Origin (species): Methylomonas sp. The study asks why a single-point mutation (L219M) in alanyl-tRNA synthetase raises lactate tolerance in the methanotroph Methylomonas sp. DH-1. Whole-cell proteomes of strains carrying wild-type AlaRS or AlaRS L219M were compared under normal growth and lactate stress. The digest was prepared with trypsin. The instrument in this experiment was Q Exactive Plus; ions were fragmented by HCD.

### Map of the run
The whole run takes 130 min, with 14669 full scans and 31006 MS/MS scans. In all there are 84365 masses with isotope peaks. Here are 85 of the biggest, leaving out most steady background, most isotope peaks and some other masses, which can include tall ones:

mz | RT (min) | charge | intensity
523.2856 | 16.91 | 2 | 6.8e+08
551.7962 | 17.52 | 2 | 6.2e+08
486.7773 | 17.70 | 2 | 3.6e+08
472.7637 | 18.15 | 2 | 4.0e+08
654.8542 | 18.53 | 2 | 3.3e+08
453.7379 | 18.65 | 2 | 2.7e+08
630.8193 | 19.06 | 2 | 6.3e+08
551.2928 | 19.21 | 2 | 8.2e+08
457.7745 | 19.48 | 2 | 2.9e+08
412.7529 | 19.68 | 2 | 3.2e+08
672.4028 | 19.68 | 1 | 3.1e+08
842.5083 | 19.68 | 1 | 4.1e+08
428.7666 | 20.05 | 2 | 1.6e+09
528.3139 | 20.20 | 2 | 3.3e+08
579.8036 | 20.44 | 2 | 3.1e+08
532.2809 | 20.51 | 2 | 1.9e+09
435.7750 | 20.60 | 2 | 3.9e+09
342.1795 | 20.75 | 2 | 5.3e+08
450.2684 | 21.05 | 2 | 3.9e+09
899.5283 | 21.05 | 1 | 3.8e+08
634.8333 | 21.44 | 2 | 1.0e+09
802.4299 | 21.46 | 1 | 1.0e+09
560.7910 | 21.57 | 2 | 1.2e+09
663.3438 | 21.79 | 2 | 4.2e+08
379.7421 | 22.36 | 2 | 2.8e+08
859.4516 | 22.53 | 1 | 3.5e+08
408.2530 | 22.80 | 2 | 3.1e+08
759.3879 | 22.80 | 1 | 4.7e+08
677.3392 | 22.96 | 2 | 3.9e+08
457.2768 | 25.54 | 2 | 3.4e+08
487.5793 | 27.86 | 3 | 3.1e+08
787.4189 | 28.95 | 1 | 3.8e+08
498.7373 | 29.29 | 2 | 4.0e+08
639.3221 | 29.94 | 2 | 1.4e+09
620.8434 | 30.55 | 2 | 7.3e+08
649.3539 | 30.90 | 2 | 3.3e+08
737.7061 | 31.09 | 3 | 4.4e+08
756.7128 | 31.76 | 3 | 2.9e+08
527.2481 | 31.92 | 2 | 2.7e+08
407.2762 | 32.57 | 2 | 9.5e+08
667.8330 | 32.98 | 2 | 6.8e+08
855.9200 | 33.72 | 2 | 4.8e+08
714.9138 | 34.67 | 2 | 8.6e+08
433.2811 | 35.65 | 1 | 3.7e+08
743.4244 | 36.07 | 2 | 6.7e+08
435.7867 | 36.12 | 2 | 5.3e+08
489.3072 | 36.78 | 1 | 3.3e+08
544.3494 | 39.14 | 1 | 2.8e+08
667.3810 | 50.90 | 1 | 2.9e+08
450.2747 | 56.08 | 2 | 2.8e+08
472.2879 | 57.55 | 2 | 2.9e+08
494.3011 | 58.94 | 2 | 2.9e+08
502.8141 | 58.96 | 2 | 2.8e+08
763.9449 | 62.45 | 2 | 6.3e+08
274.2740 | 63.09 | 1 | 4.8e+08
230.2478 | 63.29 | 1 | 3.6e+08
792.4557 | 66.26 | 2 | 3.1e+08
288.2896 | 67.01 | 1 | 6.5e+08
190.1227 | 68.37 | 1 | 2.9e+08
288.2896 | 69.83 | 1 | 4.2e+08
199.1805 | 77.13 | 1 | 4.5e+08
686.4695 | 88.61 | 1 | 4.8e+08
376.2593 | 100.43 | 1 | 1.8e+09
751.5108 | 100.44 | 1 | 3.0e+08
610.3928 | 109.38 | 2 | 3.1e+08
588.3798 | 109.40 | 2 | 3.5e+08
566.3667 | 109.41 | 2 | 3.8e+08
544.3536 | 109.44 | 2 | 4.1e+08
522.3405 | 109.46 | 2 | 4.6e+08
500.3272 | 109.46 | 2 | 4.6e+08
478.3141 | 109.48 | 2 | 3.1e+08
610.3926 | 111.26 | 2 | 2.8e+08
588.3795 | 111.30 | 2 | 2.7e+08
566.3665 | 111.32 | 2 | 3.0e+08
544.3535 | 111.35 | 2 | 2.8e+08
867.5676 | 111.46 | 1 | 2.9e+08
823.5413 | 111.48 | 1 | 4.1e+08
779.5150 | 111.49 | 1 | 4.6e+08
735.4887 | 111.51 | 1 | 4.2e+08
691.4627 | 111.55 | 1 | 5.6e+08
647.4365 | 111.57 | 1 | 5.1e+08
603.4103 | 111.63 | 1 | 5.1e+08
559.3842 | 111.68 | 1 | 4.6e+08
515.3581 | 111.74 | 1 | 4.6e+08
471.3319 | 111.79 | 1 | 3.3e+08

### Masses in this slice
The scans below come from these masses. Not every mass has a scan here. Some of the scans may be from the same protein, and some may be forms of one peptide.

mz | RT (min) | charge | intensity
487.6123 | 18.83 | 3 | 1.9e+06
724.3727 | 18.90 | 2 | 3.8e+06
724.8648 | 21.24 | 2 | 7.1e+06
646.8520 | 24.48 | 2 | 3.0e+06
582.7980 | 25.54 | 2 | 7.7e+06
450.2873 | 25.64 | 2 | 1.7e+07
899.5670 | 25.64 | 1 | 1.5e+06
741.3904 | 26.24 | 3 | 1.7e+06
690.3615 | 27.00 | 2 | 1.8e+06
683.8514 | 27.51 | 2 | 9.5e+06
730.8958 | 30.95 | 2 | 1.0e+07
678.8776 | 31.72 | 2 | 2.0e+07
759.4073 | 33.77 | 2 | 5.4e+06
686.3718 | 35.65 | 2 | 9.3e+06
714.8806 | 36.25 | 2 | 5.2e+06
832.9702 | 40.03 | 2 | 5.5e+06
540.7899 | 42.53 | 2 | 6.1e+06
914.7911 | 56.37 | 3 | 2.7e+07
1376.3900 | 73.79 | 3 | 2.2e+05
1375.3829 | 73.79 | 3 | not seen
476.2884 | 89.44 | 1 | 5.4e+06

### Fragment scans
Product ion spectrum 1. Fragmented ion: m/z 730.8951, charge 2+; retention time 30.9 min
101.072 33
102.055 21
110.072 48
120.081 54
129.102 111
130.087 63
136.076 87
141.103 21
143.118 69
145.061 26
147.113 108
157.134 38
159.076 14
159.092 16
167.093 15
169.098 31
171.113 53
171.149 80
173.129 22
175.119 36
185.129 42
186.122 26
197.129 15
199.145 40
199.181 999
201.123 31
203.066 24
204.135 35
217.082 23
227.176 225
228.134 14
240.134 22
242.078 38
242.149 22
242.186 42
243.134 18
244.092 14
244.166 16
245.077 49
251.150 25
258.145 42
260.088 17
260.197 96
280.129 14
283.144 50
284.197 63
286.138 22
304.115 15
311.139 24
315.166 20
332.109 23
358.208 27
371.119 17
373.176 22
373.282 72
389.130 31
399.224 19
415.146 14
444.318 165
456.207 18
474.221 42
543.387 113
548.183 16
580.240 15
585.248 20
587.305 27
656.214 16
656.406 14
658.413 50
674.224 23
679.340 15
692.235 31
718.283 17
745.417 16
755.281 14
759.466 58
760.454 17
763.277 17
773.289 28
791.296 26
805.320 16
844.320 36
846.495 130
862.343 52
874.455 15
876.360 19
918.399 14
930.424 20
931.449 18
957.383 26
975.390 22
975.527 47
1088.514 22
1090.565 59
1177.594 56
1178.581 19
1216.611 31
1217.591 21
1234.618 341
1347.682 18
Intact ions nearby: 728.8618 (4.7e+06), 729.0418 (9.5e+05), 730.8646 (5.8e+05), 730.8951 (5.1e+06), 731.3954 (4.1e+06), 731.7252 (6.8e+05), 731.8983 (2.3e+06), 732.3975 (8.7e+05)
Peptide candidates:
1. LIGSDESTDVALLK [0.99]
Ions assigned:
147.113,y1 +K
260.197,y2 +L
373.282,y3 +L
444.318,y4 +A
543.387,y5 +V
658.413,y6 +D
759.466,y7 +T
846.495,y8 +S
975.527,y9 +E
1090.565,y10 +D
1177.594,y11 +S
1234.618,y12 +G
227.176,b2 +LI
284.197,b3 +G
918.399,b9
1088.514,b11 +VA
129.102,y1-H2O
130.087,y1-NH3
242.186,y2-H2O
1216.611,y12-H2O
1217.591,y12-NH3
199.181,a2
143.118,int IG-CO
145.061,int GS
157.134,int AL-CO
171.113,int IG
185.129,int AL
203.066,int SD
217.082,int ES
240.134,int IGS-H2O
242.078,int GSD-H2O
245.077,int DE
258.145,int IGS
260.088,int GSD
286.138,int DVA
304.115,int STD
332.109,int SDE
389.130,int GSDE
399.224,int DVAL
102.055,imm(E)

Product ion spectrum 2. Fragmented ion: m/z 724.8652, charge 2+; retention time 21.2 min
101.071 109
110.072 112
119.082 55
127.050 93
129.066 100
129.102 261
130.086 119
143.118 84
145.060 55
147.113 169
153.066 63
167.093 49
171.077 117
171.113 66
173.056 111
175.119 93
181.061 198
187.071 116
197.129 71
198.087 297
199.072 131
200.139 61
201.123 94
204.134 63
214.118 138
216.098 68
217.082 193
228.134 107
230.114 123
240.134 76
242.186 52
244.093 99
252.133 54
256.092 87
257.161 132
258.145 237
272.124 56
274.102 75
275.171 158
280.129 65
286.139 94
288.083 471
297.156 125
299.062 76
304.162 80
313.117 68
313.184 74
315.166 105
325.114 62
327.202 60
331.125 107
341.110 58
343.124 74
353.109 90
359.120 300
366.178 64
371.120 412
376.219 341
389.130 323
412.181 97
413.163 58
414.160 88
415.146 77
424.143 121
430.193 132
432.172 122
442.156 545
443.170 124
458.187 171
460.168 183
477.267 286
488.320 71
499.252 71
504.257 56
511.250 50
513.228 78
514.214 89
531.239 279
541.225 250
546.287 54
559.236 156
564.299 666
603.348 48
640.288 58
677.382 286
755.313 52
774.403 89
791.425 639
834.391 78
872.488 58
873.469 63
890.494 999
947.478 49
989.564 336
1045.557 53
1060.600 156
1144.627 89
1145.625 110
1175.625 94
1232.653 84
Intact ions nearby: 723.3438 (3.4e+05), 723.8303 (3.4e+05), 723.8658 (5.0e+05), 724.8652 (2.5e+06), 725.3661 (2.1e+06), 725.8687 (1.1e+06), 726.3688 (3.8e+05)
Peptide candidates:
1. TN(deam)GDAVVNISTTQK [0.98]
Ions assigned:
147.113,y1 +K
275.171,y2 +Q
376.219,y3 +T
477.267,y4 +T
564.299,y5 +S
677.382,y6 +I
791.425,y7 +N
890.494,y8 +V
989.564,y9 +V
1060.600,y10 +A
1175.625,y11 +D
1232.653,y12 +G
217.082,b2 +TN(deam)
274.102,b3 +G
389.130,b4 +D
460.168,b5 +A
559.236,b6 +V
129.102,y1-H2O
130.086,y1-NH3
257.161,y2-H2O
258.145,y2-NH3
546.287,y5-H2O
774.403,y7-NH3
872.488,y8-H2O
873.469,y8-NH3
199.072,b2-H2O
256.092,b3-H2O
371.120,b4-H2O
442.156,b5-H2O
541.225,b6-H2O
640.288,b7-H2O
432.172,a5
531.239,a6
143.118,int AV-CO
145.060,int N(deam)G-CO
171.113,int AV
173.056,int N(deam)G
187.071,int DA
200.139,int NI-CO
201.123,int IS
214.118,int VN
228.134,int NI
230.114,int TQ
244.093,int GDA
286.139,int DAV
288.083,int N(deam)GD
297.156,int NIS-H2O
313.184,int VVN
315.166,int NIS
327.202,int VNI
359.120,int N(deam)GDA
101.071,imm(Q)

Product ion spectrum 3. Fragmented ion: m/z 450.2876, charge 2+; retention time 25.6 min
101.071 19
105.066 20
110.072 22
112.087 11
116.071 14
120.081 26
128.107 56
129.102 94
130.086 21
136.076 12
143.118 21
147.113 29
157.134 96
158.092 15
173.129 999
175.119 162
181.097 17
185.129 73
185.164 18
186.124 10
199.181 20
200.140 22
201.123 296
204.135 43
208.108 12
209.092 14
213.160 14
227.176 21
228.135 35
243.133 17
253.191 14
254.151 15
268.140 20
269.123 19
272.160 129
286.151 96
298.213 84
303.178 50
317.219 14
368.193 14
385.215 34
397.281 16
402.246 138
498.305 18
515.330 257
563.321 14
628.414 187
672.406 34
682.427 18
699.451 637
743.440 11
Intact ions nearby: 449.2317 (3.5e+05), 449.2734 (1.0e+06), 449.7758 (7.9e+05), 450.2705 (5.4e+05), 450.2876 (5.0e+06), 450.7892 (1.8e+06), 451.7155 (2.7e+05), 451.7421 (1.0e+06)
Peptide candidates:
1. SIALLVQR [0.99]
Ions assigned:
175.119,y1 +R
303.178,y2 +Q
402.246,y3 +V
515.330,y4 +L
628.414,y5 +L
699.451,y6 +A
201.123,b2 +SI
272.160,b3 +A
158.092,y1-NH3
286.151,y2-NH3
498.305,y4-NH3
682.427,y6-NH3
254.151,b3-H2O
173.129,a2
157.134,int IA-CO
185.129,int IA
185.164,int LV-CO
199.181,int LL-CO
200.140,int VQ-CO
213.160,int LV
227.176,int LL
228.135,int VQ
298.213,int IAL
397.281,int ALLV
101.071,imm(Q)
112.087,imm(R-NH3)

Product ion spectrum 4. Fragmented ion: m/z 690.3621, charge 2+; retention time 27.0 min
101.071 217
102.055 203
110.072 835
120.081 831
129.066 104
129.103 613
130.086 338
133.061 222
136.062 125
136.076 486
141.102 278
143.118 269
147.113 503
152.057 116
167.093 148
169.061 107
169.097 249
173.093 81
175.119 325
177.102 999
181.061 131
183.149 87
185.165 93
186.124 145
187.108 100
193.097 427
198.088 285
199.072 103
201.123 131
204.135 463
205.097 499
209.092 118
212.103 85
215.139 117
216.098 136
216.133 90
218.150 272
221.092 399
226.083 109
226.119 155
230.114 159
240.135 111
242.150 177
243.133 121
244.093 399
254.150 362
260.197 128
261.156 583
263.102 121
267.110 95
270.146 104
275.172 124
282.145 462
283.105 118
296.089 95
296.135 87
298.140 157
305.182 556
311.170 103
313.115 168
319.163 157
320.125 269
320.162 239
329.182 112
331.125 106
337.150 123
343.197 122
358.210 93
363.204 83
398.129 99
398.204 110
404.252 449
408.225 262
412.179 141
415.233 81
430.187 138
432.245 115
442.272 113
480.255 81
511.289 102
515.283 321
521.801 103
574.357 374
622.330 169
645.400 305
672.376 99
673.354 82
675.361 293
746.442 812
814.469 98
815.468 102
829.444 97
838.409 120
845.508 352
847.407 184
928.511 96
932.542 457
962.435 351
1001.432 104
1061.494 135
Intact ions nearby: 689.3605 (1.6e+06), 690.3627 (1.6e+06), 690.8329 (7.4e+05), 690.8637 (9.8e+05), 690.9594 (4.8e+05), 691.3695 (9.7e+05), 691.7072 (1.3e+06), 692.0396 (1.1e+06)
Peptide candidates:
1. GFDQSVTAGIVSAK [0.99]
Ions assigned:
147.113,y1 +K
218.150,y2 +A
305.182,y3 +S
404.252,y4 +V
574.357,y6 +GI
645.400,y7 +A
746.442,y8 +T
845.508,y9 +V
932.542,y10 +S
205.097,b2 +GF
320.125,b3 +D
129.103,y1-H2O
130.086,y1-NH3
201.123,y2-NH3
521.801,y11-H2O 2+
177.102,a2
212.103,int TAG-H2O
230.114,int TAG
242.150,int AGI
313.115,int DQS-H2O
329.182,int VTAG
331.125,int DQS
343.197,int TAGI
101.071,imm(Q)
120.081,imm(F)

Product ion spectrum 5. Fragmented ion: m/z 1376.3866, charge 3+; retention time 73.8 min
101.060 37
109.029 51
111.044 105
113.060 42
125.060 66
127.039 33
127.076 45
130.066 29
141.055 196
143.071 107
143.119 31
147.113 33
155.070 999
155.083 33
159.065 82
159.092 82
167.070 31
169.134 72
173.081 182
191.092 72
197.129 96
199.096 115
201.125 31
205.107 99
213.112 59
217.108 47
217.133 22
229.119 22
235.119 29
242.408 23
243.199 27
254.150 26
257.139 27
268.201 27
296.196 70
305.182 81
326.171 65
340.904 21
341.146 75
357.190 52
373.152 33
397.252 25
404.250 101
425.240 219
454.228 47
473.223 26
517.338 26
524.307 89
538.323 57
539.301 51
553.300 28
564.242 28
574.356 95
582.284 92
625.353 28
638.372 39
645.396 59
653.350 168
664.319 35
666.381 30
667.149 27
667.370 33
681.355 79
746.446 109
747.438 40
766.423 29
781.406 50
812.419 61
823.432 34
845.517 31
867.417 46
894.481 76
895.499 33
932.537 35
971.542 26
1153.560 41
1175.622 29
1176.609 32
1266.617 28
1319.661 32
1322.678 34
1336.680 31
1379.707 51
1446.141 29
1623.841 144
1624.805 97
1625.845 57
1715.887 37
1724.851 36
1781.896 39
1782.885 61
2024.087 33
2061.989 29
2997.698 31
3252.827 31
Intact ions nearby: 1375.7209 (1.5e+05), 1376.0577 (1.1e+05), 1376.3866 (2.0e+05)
Peptide candidates:
1. DLPVVEIGAPDQLQ(deam)VGEWVLAIGTPFGFDQSVTAGIVSAK with an M+2 precursor [0.40]
2. DLPVVEIGAPDQ(deam)LQVGEWVLAIGTPFGFDQSVTAGIVSAK with an M+2 precursor [0.40]
3. DLPVVEIGAPDQLQVGEWVLAIGTPFGFDQSVTAGIVSAK with an M+3 precursor [0.10]
Deamidation and a 13C precursor both add about 1 Da.
Ions assigned for the leading candidate:
147.113,y1 +K
305.182,y3 +SA
404.250,y4 +V
517.338,y5 +I
574.356,y6 +G
645.396,y7 +A
746.446,y8 +T
845.517,y9 +V
932.537,y10 +S
1175.622,y12 +DQ
1322.678,y13 +F
1379.707,y14 +G
1623.841,y16 +PF
812.419,y16 2+
1724.851,y17 +T
1781.896,y18 +G
229.119,b2 +DL
326.171,b3 +P
425.240,b4 +V
524.307,b5 +V
653.350,b6 +E
766.423,b7 +I
894.481,b9 +GA
681.355,y14-H2O 2+
201.125,a2
625.353,a6
296.196,int PVV
341.146,int PDQ
373.152,int GEW
454.228,int PDQL
538.323,int PVVEI
564.242,int PFGFD
159.092,imm(W)
1782.885,y18 isotope

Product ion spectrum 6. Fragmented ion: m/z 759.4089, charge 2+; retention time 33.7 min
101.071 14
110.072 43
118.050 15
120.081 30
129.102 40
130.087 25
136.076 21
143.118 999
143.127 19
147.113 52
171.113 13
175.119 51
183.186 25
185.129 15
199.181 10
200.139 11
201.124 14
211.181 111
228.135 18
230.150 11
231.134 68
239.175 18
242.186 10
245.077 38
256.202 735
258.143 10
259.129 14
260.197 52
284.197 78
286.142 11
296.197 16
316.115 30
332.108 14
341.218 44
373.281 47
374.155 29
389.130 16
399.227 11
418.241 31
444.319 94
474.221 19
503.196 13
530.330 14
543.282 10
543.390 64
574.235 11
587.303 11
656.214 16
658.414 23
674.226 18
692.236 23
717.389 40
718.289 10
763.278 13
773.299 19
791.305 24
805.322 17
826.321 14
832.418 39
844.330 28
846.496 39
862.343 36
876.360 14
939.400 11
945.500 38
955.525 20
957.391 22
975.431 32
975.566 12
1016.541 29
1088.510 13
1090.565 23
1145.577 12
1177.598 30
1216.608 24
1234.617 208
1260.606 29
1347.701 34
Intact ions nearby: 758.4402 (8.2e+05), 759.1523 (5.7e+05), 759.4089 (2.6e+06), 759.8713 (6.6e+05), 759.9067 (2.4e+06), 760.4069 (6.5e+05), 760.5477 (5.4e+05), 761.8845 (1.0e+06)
Relative to scan 1, the neutral mass is about 57.03 Da heavier. Shared peaks include that scan's y3, y4, y5, y6, y8, y10, y11 and y12. Moved by the same mass: scan 1's b2 to 284.197, b3 to 341.218, b9 to 975.431.
Peptide candidates:
1. (cam)-LIGSDESTDVALLK [0.85]
2. anything else [0.15]
Ions assigned:
147.113,y1 +K
260.197,y2 +L
373.281,y3 +L
444.319,y4 +A
543.390,y5 +V
658.414,y6 +D
846.496,y8 +ST
1090.565,y10 +DE
1177.598,y11 +S
1234.617,y12 +G
1347.701,y13 +I
171.113,b1 +(cam)-L
284.197,b2 +I
341.218,b3 +G
543.282,b5 +SD
975.431,b9
129.102,y1-H2O
130.087,y1-NH3
242.186,y2-H2O
1216.608,y12-H2O
143.118,a1
256.202,a2
185.129,int AL
245.077,int DE
258.143,int IGS
286.142,int DVA
332.108,int SDE
389.130,int GSDE
399.227,int DVAL

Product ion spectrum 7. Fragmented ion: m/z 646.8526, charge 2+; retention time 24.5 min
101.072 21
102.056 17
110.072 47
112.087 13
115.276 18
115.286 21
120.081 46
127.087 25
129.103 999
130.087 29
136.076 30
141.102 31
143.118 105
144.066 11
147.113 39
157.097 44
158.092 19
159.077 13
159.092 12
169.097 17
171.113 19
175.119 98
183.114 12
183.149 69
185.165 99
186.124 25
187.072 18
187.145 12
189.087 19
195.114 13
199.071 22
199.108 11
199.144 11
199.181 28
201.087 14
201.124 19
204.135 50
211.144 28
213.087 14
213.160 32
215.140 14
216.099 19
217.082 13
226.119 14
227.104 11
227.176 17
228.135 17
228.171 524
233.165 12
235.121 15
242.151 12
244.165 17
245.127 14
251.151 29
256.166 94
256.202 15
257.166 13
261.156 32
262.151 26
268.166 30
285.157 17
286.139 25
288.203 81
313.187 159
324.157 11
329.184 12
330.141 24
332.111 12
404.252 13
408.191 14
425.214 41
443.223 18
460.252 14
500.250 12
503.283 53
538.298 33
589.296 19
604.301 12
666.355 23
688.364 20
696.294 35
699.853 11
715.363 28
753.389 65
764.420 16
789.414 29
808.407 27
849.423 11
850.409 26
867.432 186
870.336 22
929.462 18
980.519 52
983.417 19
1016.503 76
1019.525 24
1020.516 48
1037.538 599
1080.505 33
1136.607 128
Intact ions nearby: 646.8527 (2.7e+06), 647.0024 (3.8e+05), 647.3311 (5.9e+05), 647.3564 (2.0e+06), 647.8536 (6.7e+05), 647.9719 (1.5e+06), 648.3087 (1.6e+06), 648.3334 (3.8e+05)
Peptide candidates:
1. (cam)-VVGINSQIYSR [0.85]
2. anything else [0.15]
Ions assigned:
175.119,y1 +R
262.151,y2 +S
425.214,y3 +Y
538.298,y4 +I
666.355,y5 +Q
753.389,y6 +S
867.432,y7 +N
980.519,y8 +I
1037.538,y9 +G
1136.607,y10 +V
157.097,b1 +(cam)-V
256.166,b2 +V
313.187,b3 +G
158.092,y1-NH3
245.127,y2-NH3
408.191,y3-NH3
849.423,y7-H2O
850.409,y7-NH3
1019.525,y9-H2O
1020.516,y9-NH3
129.103,a1
228.171,a2
143.118,int GI-CO
171.113,int GI
216.099,int SQ
228.135,int IN
242.151,int QI
285.157,int GIN
329.184,int SQI
330.141,int NSQ
443.223,int INSQ
101.072,imm(Q)
112.087,imm(R-NH3)
136.076,imm(Y)

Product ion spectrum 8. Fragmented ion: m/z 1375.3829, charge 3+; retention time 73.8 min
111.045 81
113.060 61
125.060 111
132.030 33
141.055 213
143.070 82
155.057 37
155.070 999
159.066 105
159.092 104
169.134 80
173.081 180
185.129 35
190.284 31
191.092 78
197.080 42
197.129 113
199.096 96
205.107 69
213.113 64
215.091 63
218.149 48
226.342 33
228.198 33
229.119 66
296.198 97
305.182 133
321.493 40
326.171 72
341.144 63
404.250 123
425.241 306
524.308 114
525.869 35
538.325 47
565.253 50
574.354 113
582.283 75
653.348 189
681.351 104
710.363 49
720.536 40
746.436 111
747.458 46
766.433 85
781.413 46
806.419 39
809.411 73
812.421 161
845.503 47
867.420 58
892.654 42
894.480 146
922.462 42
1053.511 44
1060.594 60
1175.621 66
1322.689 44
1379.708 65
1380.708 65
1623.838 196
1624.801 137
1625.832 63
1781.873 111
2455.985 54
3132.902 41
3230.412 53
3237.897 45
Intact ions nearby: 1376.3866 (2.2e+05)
Relative to scan 4, this peptide measures about 2744.42 Da heavier. Recurring here: that scan's y2, y3, y4, y6, y8 and y9.
Peptide candidates:
1. DLPVVEIGAPDQLQVGEWVLAIGTPFGFDQSVTAGIVSAK [0.90]
Ions assigned:
218.149,y2 +AK
305.182,y3 +S
404.250,y4 +V
574.354,y6 +GI
746.436,y8 +TA
845.503,y9 +V
1060.594,y11 +QS
1175.621,y12 +D
1322.689,y13 +F
1379.708,y14 +G
1623.838,y16 +PF
812.421,y16 2+
1781.873,y18 +GT
229.119,b2 +DL
326.171,b3 +P
425.241,b4 +V
524.308,b5 +V
653.348,b6 +E
766.433,b7 +I
894.480,b9 +GA
681.351,y14-H2O 2+
1380.708,y27-NH3 2+
296.198,int PVV
341.144,int PDQ
538.325,int PVVEI
582.283,int PDQLQ
159.092,imm(W)

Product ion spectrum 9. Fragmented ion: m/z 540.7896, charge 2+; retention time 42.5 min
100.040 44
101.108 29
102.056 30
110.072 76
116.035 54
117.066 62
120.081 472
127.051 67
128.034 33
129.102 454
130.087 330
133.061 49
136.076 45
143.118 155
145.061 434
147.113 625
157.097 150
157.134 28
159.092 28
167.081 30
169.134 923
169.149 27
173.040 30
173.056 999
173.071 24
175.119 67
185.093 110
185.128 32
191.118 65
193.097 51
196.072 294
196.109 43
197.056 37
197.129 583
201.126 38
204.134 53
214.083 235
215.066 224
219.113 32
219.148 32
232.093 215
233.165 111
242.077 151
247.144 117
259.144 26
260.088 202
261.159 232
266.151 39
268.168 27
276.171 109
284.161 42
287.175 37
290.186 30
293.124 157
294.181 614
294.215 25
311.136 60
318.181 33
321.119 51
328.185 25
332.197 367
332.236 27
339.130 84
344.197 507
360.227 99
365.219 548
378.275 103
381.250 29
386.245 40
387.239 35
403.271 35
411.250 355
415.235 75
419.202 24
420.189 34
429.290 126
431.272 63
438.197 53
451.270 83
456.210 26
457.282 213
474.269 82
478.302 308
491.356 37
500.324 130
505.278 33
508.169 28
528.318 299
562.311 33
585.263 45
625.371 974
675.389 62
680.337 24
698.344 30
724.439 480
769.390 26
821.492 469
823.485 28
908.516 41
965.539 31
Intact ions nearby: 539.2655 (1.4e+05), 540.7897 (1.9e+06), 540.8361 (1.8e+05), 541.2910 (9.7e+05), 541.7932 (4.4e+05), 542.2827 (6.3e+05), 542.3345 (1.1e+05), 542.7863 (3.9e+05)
Peptide candidates:
1. N(deam)GSPVFLAFK [0.99]
Ions assigned:
147.113,y1 +K
294.181,y2 +F
365.219,y3 +A
478.302,y4 +L
625.371,y5 +F
724.439,y6 +V
821.492,y7 +P
411.250,y7 2+
908.516,y8 +S
965.539,y9 +G
173.056,b2 +N(deam)G
260.088,b3 +S
456.210,b5 +PV
129.102,y1-H2O
130.087,y1-NH3
276.171,y2-H2O
474.269,y9-H2O 2+
242.077,b3-H2O
339.130,b4-H2O
438.197,b5-H2O
585.263,b6-H2O
698.344,b7-H2O
769.390,b8-H2O
145.061,a2
232.093,a3
157.097,int SP-CO
157.134,int LA-CO
167.081,int SP-H2O
169.134,int PV-CO
185.093,int SP
185.128,int LA
191.118,int AF-CO
197.129,int PV
219.113,int AF
219.148,int VF-CO
233.165,int FL-CO
247.144,int VF
261.159,int FL
266.151,int SPV-H2O
284.161,int SPV
332.197,int FLA
344.197,int PVF
360.227,int VFL
457.282,int PVFL
528.318,int PVFLA
675.389,int PVFLAF
101.108,imm(K)
120.081,imm(F)

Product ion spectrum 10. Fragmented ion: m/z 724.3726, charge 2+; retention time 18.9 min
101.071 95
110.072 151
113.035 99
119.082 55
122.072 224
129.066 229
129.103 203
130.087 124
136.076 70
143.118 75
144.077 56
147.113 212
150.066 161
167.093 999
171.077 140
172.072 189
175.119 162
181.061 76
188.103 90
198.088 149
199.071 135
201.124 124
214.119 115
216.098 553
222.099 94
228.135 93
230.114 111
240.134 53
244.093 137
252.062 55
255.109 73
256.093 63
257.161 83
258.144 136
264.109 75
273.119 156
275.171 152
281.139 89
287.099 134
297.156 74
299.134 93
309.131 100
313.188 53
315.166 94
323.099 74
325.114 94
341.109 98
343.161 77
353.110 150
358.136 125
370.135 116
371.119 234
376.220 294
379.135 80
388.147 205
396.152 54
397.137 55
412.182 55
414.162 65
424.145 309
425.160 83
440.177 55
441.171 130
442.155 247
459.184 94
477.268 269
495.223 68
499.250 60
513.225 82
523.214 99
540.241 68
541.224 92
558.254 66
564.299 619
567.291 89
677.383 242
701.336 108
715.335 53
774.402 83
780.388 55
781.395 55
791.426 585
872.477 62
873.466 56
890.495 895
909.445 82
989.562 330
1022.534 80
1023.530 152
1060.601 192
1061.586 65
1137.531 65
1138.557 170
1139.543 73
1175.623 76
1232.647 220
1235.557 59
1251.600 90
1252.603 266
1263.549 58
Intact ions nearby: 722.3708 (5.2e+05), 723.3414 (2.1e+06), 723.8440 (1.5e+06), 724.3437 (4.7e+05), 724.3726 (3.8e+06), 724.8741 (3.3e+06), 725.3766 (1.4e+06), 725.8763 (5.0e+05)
Against scan 2, the neutral mass is about 0.99 Da lighter. Recurring here: that scan's y5, y6, y7, y8, y9, y10, y11 and y12. Shifted by that mass: that scan's b2 to 216.098, b3 to 273.119, b4 to 388.147, b5 to 459.184, b6 to 558.254.
Peptide candidates:
1. TNGDAVVNISTTQK [0.99]
Ions assigned:
147.113,y1 +K
275.171,y2 +Q
376.220,y3 +T
477.268,y4 +T
564.299,y5 +S
677.383,y6 +I
791.426,y7 +N
890.495,y8 +V
989.562,y9 +V
1060.601,y10 +A
1175.623,y11 +D
1232.647,y12 +G
216.098,b2 +TN
273.119,b3 +G
388.147,b4 +D
459.184,b5 +A
558.254,b6 +V
129.103,y1-H2O
130.087,y1-NH3
257.161,y2-H2O
258.144,y2-NH3
774.402,y7-NH3
872.477,y8-H2O
873.466,y8-NH3
198.088,b2-H2O
199.071,b2-NH3
255.109,b3-H2O
256.093,b3-NH3
370.135,b4-H2O
371.119,b4-NH3
441.171,b5-H2O
442.155,b5-NH3
540.241,b6-H2O
541.224,b6-NH3
188.103,a2
144.077,int NG-CO
172.072,int NG
201.124,int IS
214.119,int VN
228.135,int NI
230.114,int TQ
244.093,int GDA
287.099,int NGD
297.156,int NIS-H2O
313.188,int VVN
315.166,int NIS
343.161,int GDAV
358.136,int NGDA
101.071,imm(Q)

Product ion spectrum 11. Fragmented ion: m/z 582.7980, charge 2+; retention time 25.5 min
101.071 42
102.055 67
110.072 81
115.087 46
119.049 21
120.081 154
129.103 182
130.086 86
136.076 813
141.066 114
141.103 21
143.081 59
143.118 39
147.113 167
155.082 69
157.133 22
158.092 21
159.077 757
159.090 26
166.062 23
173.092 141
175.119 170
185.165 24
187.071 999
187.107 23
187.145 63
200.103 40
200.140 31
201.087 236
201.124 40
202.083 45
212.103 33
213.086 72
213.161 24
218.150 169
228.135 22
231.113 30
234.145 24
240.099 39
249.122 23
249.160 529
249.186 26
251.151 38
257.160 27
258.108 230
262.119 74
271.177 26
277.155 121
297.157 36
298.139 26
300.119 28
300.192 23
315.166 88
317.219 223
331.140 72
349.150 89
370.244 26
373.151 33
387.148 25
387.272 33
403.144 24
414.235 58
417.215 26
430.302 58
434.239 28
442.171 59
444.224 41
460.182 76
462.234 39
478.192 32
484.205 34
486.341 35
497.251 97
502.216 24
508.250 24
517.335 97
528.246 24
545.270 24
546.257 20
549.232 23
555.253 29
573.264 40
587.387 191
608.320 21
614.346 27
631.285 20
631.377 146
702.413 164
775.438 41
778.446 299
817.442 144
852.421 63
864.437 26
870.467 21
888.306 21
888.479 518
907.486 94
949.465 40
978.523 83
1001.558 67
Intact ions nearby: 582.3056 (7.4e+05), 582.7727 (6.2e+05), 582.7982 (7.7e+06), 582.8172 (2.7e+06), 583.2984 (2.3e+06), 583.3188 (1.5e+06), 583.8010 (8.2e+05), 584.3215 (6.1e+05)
Peptide candidates:
1. DAAEFNSIVAK [0.99]
Ions assigned:
147.113,y1 +K
218.150,y2 +A
317.219,y3 +V
430.302,y4 +I
517.335,y5 +S
631.377,y6 +N
778.446,y7 +F
907.486,y8 +E
978.523,y9 +A
187.071,b2 +DA
258.108,b3 +A
387.148,b4 +E
129.103,y1-H2O
130.086,y1-NH3
200.140,y2-H2O
201.124,y2-NH3
300.192,y3-NH3
614.346,y6-NH3
240.099,b3-H2O
159.077,a2
297.157,int NSI-H2O
315.166,int NSI
331.140,int FNS-H2O
349.150,int FNS
414.235,int NSIV
462.234,int FNSI
478.192,int EFNS
102.055,imm(E)
120.081,imm(F)
Further peaks fit a co-eluting peptide: YLADDTVIVR/2 at m/z 582.82, with y1 175.119, b2 277.155, y3 387.272, y4 486.341, y5 587.387, y6 702.413, y7 817.442, y8 888.479, y9 1001.558

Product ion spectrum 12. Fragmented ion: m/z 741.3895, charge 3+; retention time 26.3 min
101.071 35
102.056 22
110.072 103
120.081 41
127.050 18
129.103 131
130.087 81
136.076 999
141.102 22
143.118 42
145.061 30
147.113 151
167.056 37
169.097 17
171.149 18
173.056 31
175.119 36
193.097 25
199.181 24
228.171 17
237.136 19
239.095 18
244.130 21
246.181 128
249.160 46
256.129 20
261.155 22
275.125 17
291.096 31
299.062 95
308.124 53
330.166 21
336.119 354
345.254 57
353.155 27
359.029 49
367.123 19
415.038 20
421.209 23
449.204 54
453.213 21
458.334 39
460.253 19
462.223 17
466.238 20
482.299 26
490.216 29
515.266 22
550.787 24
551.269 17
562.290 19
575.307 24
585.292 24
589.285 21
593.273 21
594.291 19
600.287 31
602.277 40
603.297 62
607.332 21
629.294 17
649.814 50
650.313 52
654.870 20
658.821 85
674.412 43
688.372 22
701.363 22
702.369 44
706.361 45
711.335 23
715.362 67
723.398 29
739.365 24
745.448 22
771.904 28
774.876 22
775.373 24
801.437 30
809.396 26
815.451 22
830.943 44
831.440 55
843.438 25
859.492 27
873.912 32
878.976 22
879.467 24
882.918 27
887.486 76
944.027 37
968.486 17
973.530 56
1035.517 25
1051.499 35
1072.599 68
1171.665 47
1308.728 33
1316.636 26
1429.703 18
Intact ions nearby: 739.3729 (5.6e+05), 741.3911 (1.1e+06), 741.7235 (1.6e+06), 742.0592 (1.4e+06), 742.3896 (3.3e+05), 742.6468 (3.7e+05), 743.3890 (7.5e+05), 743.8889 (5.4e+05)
Peptide candidates:
1. DGYILTNHHVVNNASEIVVK [0.65]
2. DGYLLTNHHVVNNASEIVVK [0.35]
These differ only by I and L, which have the same mass.
Ions assigned for the leading candidate:
147.113,y1 +K
246.181,y2 +V
345.254,y3 +V
458.334,y4 +I
674.412,y6 +SE
745.448,y7 +A
859.492,y8 +N
973.530,y9 +N
1072.599,y10 +V
1171.665,y11 +V
1308.728,y12 +H
654.870,y12 2+
723.398,y13 2+ +H
830.943,y15 2+ +TN
887.486,y16 2+ +L
944.027,y17 2+ +I
173.056,b2 +DG
336.119,b3 +Y
449.204,b4 +I
562.290,b5 +L
1051.499,b9
739.365,b13 2+
774.876,b14 2+ +A
882.918,b16 2+ +SE
129.103,y1-H2O
130.087,y1-NH3
228.171,y2-H2O
771.904,y14-NH3 2+
878.976,y16-NH3 2+
809.396,b15-H2O 2+
873.912,b16-H2O 2+
145.061,a2
308.124,a3
421.209,a4
237.136,int HV
275.125,int HH
330.166,int SEI
353.155,int TNH
466.238,int LTNH
490.216,int TNHH
102.056,imm(E)
110.072,imm(H)
136.076,imm(Y)
775.373,b14 2+ isotope
831.440,y15 2+ isotope

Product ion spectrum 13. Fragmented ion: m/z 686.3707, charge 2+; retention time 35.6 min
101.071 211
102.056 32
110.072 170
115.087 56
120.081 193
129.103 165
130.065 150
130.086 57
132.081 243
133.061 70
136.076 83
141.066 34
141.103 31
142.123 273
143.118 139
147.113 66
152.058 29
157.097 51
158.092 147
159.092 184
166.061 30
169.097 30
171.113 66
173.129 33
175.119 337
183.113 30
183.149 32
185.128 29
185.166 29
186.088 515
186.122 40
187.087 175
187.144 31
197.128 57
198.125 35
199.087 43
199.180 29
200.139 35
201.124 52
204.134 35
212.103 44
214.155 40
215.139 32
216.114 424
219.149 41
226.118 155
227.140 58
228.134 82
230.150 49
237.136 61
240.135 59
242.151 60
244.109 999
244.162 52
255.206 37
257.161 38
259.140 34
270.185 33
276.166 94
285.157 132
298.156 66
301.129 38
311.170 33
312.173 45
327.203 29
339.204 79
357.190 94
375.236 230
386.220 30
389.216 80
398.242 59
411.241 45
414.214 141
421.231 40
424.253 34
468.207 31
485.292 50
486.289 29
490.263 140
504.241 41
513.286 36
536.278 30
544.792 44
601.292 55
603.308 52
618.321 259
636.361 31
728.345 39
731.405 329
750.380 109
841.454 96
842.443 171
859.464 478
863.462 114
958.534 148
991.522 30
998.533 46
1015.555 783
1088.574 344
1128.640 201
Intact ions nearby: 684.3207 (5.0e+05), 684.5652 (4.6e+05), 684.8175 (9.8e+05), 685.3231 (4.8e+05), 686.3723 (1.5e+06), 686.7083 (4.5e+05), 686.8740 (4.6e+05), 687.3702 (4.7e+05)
Peptide candidates:
1. GWLGVQIQDVTR [0.99]
Ions assigned:
175.119,y1 +R
276.166,y2 +T
375.236,y3 +V
490.263,y4 +D
618.321,y5 +Q
731.405,y6 +I
859.464,y7 +Q
958.534,y8 +V
1015.555,y9 +G
1128.640,y10 +L
244.109,b2 +GW
357.190,b3 +L
414.214,b4 +G
513.286,b5 +V
158.092,y1-NH3
259.140,y2-NH3
601.292,y5-NH3
841.454,y7-H2O
842.443,y7-NH3
421.231,y7-H2O 2+
998.533,y9-NH3
216.114,a2
386.220,a4
129.103,int GV-CO
143.118,int LG-CO
157.097,int GV
171.113,int LG
173.129,int VT-CO
183.113,int VT-H2O
200.139,int VQ-CO
201.124,int VT
214.155,int QI-CO
228.134,int VQ
242.151,int QI
285.157,int GVQ
398.242,int LGVQ
101.071,imm(Q)
159.092,imm(W)

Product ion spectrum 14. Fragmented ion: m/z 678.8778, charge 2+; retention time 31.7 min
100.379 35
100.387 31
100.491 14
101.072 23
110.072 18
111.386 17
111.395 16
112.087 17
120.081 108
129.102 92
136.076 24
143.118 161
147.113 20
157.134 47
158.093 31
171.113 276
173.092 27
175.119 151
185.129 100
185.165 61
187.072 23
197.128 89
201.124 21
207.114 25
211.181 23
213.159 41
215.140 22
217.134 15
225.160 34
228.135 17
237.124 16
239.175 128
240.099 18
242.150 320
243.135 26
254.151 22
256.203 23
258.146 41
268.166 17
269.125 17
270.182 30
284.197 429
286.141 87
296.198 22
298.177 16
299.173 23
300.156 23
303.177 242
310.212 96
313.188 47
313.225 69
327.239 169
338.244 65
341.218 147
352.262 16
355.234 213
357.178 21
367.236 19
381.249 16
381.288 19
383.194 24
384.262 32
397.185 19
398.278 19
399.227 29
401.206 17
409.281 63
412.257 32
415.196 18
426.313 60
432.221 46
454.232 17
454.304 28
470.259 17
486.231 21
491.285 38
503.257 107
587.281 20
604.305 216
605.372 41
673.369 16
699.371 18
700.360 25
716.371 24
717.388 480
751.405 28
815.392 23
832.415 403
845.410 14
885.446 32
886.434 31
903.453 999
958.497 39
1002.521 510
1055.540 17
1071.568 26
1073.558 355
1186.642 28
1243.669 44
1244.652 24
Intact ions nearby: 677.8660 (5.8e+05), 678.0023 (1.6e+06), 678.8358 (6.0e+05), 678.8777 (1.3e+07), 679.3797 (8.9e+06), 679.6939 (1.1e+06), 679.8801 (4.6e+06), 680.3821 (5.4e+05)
Peptide candidates:
1. LGLAVADLTAEQR [0.99]
Ions assigned:
175.119,y1 +R
303.177,y2 +Q
432.221,y3 +E
503.257,y4 +A
604.305,y5 +T
717.388,y6 +L
832.415,y7 +D
903.453,y8 +A
1002.521,y9 +V
1073.558,y10 +A
1186.642,y11 +L
1243.669,y12 +G
171.113,b2 +LG
284.197,b3 +L
355.234,b4 +A
454.304,b5 +V
158.093,y1-NH3
415.196,y3-NH3
486.231,y4-NH3
587.281,y5-NH3
699.371,y6-H2O
700.360,y6-NH3
815.392,y7-NH3
885.446,y8-H2O
886.434,y8-NH3
1055.540,y10-H2O
143.118,a2
256.203,a3
327.239,a4
157.134,int LA-CO
173.092,int TA
185.129,int LA
187.072,int AD
197.128,int LT-H2O
215.140,int LT
242.150,int GLA
286.141,int VAD
300.156,int ADL
341.218,int GLAV
357.178,int AVAD
399.227,int VADL
401.206,int ADLT
101.072,imm(Q)
112.087,imm(R-NH3)

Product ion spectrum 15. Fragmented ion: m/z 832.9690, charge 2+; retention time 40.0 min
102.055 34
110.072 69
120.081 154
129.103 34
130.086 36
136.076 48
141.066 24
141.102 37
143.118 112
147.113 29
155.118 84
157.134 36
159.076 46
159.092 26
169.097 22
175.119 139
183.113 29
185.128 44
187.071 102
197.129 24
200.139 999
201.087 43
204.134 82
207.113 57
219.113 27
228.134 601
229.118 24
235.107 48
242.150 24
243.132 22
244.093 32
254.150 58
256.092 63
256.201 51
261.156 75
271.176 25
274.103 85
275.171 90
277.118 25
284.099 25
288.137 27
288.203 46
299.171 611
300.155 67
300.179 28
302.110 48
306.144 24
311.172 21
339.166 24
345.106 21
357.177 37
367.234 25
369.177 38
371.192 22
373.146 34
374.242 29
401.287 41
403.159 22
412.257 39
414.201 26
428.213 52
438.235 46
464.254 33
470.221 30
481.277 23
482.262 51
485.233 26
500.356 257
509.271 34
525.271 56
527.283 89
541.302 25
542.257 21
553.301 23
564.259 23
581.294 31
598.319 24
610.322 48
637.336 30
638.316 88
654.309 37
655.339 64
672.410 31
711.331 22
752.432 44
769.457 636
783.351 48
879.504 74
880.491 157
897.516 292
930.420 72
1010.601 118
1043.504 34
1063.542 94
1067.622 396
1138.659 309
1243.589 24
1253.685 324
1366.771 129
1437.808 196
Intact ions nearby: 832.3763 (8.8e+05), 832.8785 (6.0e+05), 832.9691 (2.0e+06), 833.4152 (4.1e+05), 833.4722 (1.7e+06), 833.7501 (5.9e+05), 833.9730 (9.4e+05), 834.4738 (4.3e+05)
Peptide candidates:
1. (cam)-GIALDAGIQPGDVILR [0.65]
2. anything else [0.35]
Ions assigned:
175.119,y1 +R
288.203,y2 +L
401.287,y3 +I
500.356,y4 +V
672.410,y6 +GD
769.457,y7 +P
897.516,y8 +Q
1010.601,y9 +I
1067.622,y10 +G
1138.659,y11 +A
1253.685,y12 +D
1366.771,y13 +L
1437.808,y14 +A
228.134,b2 +(cam)-GI
299.171,b3 +A
412.257,b4 +L
527.283,b5 +D
598.319,b6 +A
655.339,b7 +G
752.432,y7-NH3
879.504,y8-H2O
880.491,y8-NH3
509.271,b5-H2O
637.336,b7-H2O
200.139,a2
271.176,a3
157.134,int IA-CO
159.076,int DA-CO
185.128,int IA
187.071,int DA
229.118,int LD
242.150,int IQ
244.093,int DAG
300.155,int ALD
357.177,int LDAG
369.177,int PGDV
371.192,int ALDA
482.262,int PGDVI

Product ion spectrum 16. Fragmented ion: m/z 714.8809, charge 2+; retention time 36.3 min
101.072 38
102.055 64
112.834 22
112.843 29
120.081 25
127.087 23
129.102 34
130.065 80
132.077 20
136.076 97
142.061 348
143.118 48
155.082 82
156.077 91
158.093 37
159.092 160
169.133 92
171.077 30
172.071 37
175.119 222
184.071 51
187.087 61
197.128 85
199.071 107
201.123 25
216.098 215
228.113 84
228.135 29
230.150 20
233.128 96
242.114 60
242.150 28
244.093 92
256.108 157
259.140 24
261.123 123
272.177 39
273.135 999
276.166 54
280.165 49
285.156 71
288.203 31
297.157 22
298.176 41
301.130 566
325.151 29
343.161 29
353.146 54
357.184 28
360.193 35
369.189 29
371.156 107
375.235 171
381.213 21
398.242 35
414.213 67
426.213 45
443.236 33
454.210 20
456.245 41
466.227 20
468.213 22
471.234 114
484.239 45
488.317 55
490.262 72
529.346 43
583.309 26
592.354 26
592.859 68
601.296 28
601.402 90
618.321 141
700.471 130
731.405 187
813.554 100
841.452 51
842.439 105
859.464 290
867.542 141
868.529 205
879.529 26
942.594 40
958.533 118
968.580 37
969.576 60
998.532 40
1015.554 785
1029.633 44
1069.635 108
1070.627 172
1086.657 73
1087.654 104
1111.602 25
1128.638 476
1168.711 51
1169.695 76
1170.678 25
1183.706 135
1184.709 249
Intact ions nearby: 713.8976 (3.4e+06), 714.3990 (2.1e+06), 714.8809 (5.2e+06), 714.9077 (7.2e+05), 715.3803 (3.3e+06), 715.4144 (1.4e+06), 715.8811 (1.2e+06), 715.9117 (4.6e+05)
Relative to scan 13, this peptide measures about 57.02 Da heavier. Recurring here: that scan's y3, y4, y5, y6, y7, y8, y9 and y10. Moved by the same mass: scan 13's b2 to 301.130, b3 to 414.213, b4 to 471.234.
Peptide candidates:
1. (cam)-GWLGVQIQDVTR [0.65]
2. anything else [0.35]
Ions assigned:
175.119,y1 +R
276.166,y2 +T
375.235,y3 +V
490.262,y4 +D
618.321,y5 +Q
731.405,y6 +I
859.464,y7 +Q
958.533,y8 +V
1015.554,y9 +G
1128.638,y10 +L
301.130,b2 +(cam)-GW
414.213,b3 +L
471.234,b4 +G
158.093,y1-NH3
259.140,y2-NH3
601.296,y5-NH3
841.452,y7-H2O
842.439,y7-NH3
998.532,y9-NH3
1111.602,y10-NH3
273.135,a2
201.123,int VT
216.098,int QD-CO
228.135,int VQ
242.150,int QI
244.093,int QD
285.156,int GVQ
343.161,int QDV
398.242,int LGVQ
456.245,int IQDV
101.072,imm(Q)
159.092,imm(W)

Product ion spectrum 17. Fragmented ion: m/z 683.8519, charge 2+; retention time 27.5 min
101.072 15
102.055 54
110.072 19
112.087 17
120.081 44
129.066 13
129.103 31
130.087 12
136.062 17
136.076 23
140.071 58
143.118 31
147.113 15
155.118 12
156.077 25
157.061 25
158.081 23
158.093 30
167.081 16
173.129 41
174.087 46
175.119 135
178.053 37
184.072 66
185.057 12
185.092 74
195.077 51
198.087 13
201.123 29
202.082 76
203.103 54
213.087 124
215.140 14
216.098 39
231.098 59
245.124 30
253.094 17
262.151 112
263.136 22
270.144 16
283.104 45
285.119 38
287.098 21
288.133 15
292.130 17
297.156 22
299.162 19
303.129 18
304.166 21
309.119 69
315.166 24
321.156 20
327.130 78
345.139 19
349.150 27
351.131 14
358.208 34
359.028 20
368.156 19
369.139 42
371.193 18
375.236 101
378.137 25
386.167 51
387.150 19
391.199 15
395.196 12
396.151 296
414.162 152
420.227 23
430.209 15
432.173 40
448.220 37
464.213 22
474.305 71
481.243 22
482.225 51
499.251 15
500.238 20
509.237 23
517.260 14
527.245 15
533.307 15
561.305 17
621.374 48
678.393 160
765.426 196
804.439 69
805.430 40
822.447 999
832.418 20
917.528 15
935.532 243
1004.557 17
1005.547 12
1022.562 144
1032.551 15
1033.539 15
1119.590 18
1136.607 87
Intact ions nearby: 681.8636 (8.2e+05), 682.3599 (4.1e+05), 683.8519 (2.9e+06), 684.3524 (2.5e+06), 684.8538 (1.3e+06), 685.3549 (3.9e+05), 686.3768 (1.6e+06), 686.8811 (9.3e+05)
Peptide candidates:
1. ETNSLGSGFVISR [0.99]
Ions assigned:
175.119,y1 +R
262.151,y2 +S
375.236,y3 +I
474.305,y4 +V
621.374,y5 +F
678.393,y6 +G
765.426,y7 +S
822.447,y8 +G
935.532,y9 +L
1022.562,y10 +S
1136.607,y11 +N
231.098,b2 +ET
345.139,b3 +N
432.173,b4 +S
158.093,y1-NH3
245.124,y2-NH3
358.208,y3-NH3
804.439,y8-H2O
917.528,y9-H2O
1004.557,y10-H2O
1119.590,y11-NH3
213.087,b2-H2O
327.130,b3-H2O
414.162,b4-H2O
527.245,b5-H2O
102.055,a1
203.103,a2
173.129,int SL-CO
174.087,int NS-CO
184.072,int NS-H2O
198.087,int TN-H2O
201.123,int SL
202.082,int NS
216.098,int TN
285.119,int TNS-H2O
292.130,int SGF
297.156,int NSL-H2O
303.129,int TNS
304.166,int GFV
315.166,int NSL
349.150,int GSGF
391.199,int SGFV
112.087,imm(R-NH3)
120.081,imm(F)

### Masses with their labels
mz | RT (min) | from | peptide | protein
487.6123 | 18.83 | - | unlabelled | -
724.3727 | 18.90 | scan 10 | TNGDAVVNISTTQK | Probable periplasmic serine endoprotease DegP-like (A0A177N761)
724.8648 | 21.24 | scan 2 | TN(deam)GDAVVNISTTQK | Probable periplasmic serine endoprotease DegP-like (A0A177N761)
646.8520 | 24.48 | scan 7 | (cam)-VVGINSQIYSR | Probable periplasmic serine endoprotease DegP-like (A0A177N761)
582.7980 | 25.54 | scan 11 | DAAEFNSIVAK | Probable periplasmic serine endoprotease DegP-like (A0A177N761)
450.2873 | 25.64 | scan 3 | SIALLVQR | Probable periplasmic serine endoprotease DegP-like (A0A177N761)
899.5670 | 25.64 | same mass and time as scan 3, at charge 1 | SIALLVQR | Probable periplasmic serine endoprotease DegP-like (A0A177N761)
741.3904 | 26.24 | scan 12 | DGYILTNHHVVNNASEIVVK (I or L uncertain) | Probable periplasmic serine endoprotease DegP-like (A0A177N761)
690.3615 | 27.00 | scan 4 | GFDQSVTAGIVSAK | Probable periplasmic serine endoprotease DegP-like (A0A177N761)
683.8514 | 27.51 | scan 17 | ETNSLGSGFVISR | Probable periplasmic serine endoprotease DegP-like (A0A177N761)
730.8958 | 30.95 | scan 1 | LIGSDESTDVALLK | Probable periplasmic serine endoprotease DegP-like (A0A177N761)
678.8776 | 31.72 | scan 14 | LGLAVADLTAEQR | Probable periplasmic serine endoprotease DegP-like (A0A177N761)
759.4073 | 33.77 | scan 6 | (cam)-LIGSDESTDVALLK | Probable periplasmic serine endoprotease DegP-like (A0A177N761)
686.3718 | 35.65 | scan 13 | GWLGVQIQDVTR | Probable periplasmic serine endoprotease DegP-like (A0A177N761)
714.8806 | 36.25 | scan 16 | (cam)-GWLGVQIQDVTR (uncertain) | Probable periplasmic serine endoprotease DegP-like (A0A177N761), if the peptide is right
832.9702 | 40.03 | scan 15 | (cam)-GIALDAGIQPGDVILR (uncertain) | Probable periplasmic serine endoprotease DegP-like (A0A177N761), if the peptide is right
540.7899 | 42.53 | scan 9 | N(deam)GSPVFLAFK | Probable periplasmic serine endoprotease DegP-like (A0A177N761)
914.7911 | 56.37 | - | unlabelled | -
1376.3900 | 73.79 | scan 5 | DLPVVEIGAPDQLQ(deam)VGEWVLAIGTPFGFDQSVTAGIVSAK with an M+2 precursor (uncertain) | Probable periplasmic serine endoprotease DegP-like (A0A177N761)
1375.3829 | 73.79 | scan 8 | DLPVVEIGAPDQLQVGEWVLAIGTPFGFDQSVTAGIVSAK | Probable periplasmic serine endoprotease DegP-like (A0A177N761)
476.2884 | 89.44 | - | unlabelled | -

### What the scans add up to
- Scans 1, 2, 3, 4, 5, 6, 7, 8, 9, 10, 11, 12, 13, 14 and 17: 12 peptides of Probable periplasmic serine endoprotease DegP-like (A1507_17310, A0A177N761, Methylomonas koyamae). These scans cover residues 32-45, 85-117, 128-141, 146-185, 220-230, 262-273, 378-390, 431-441 and 447-464 of its 467 residues. Scans 15 and 16 may belong here too.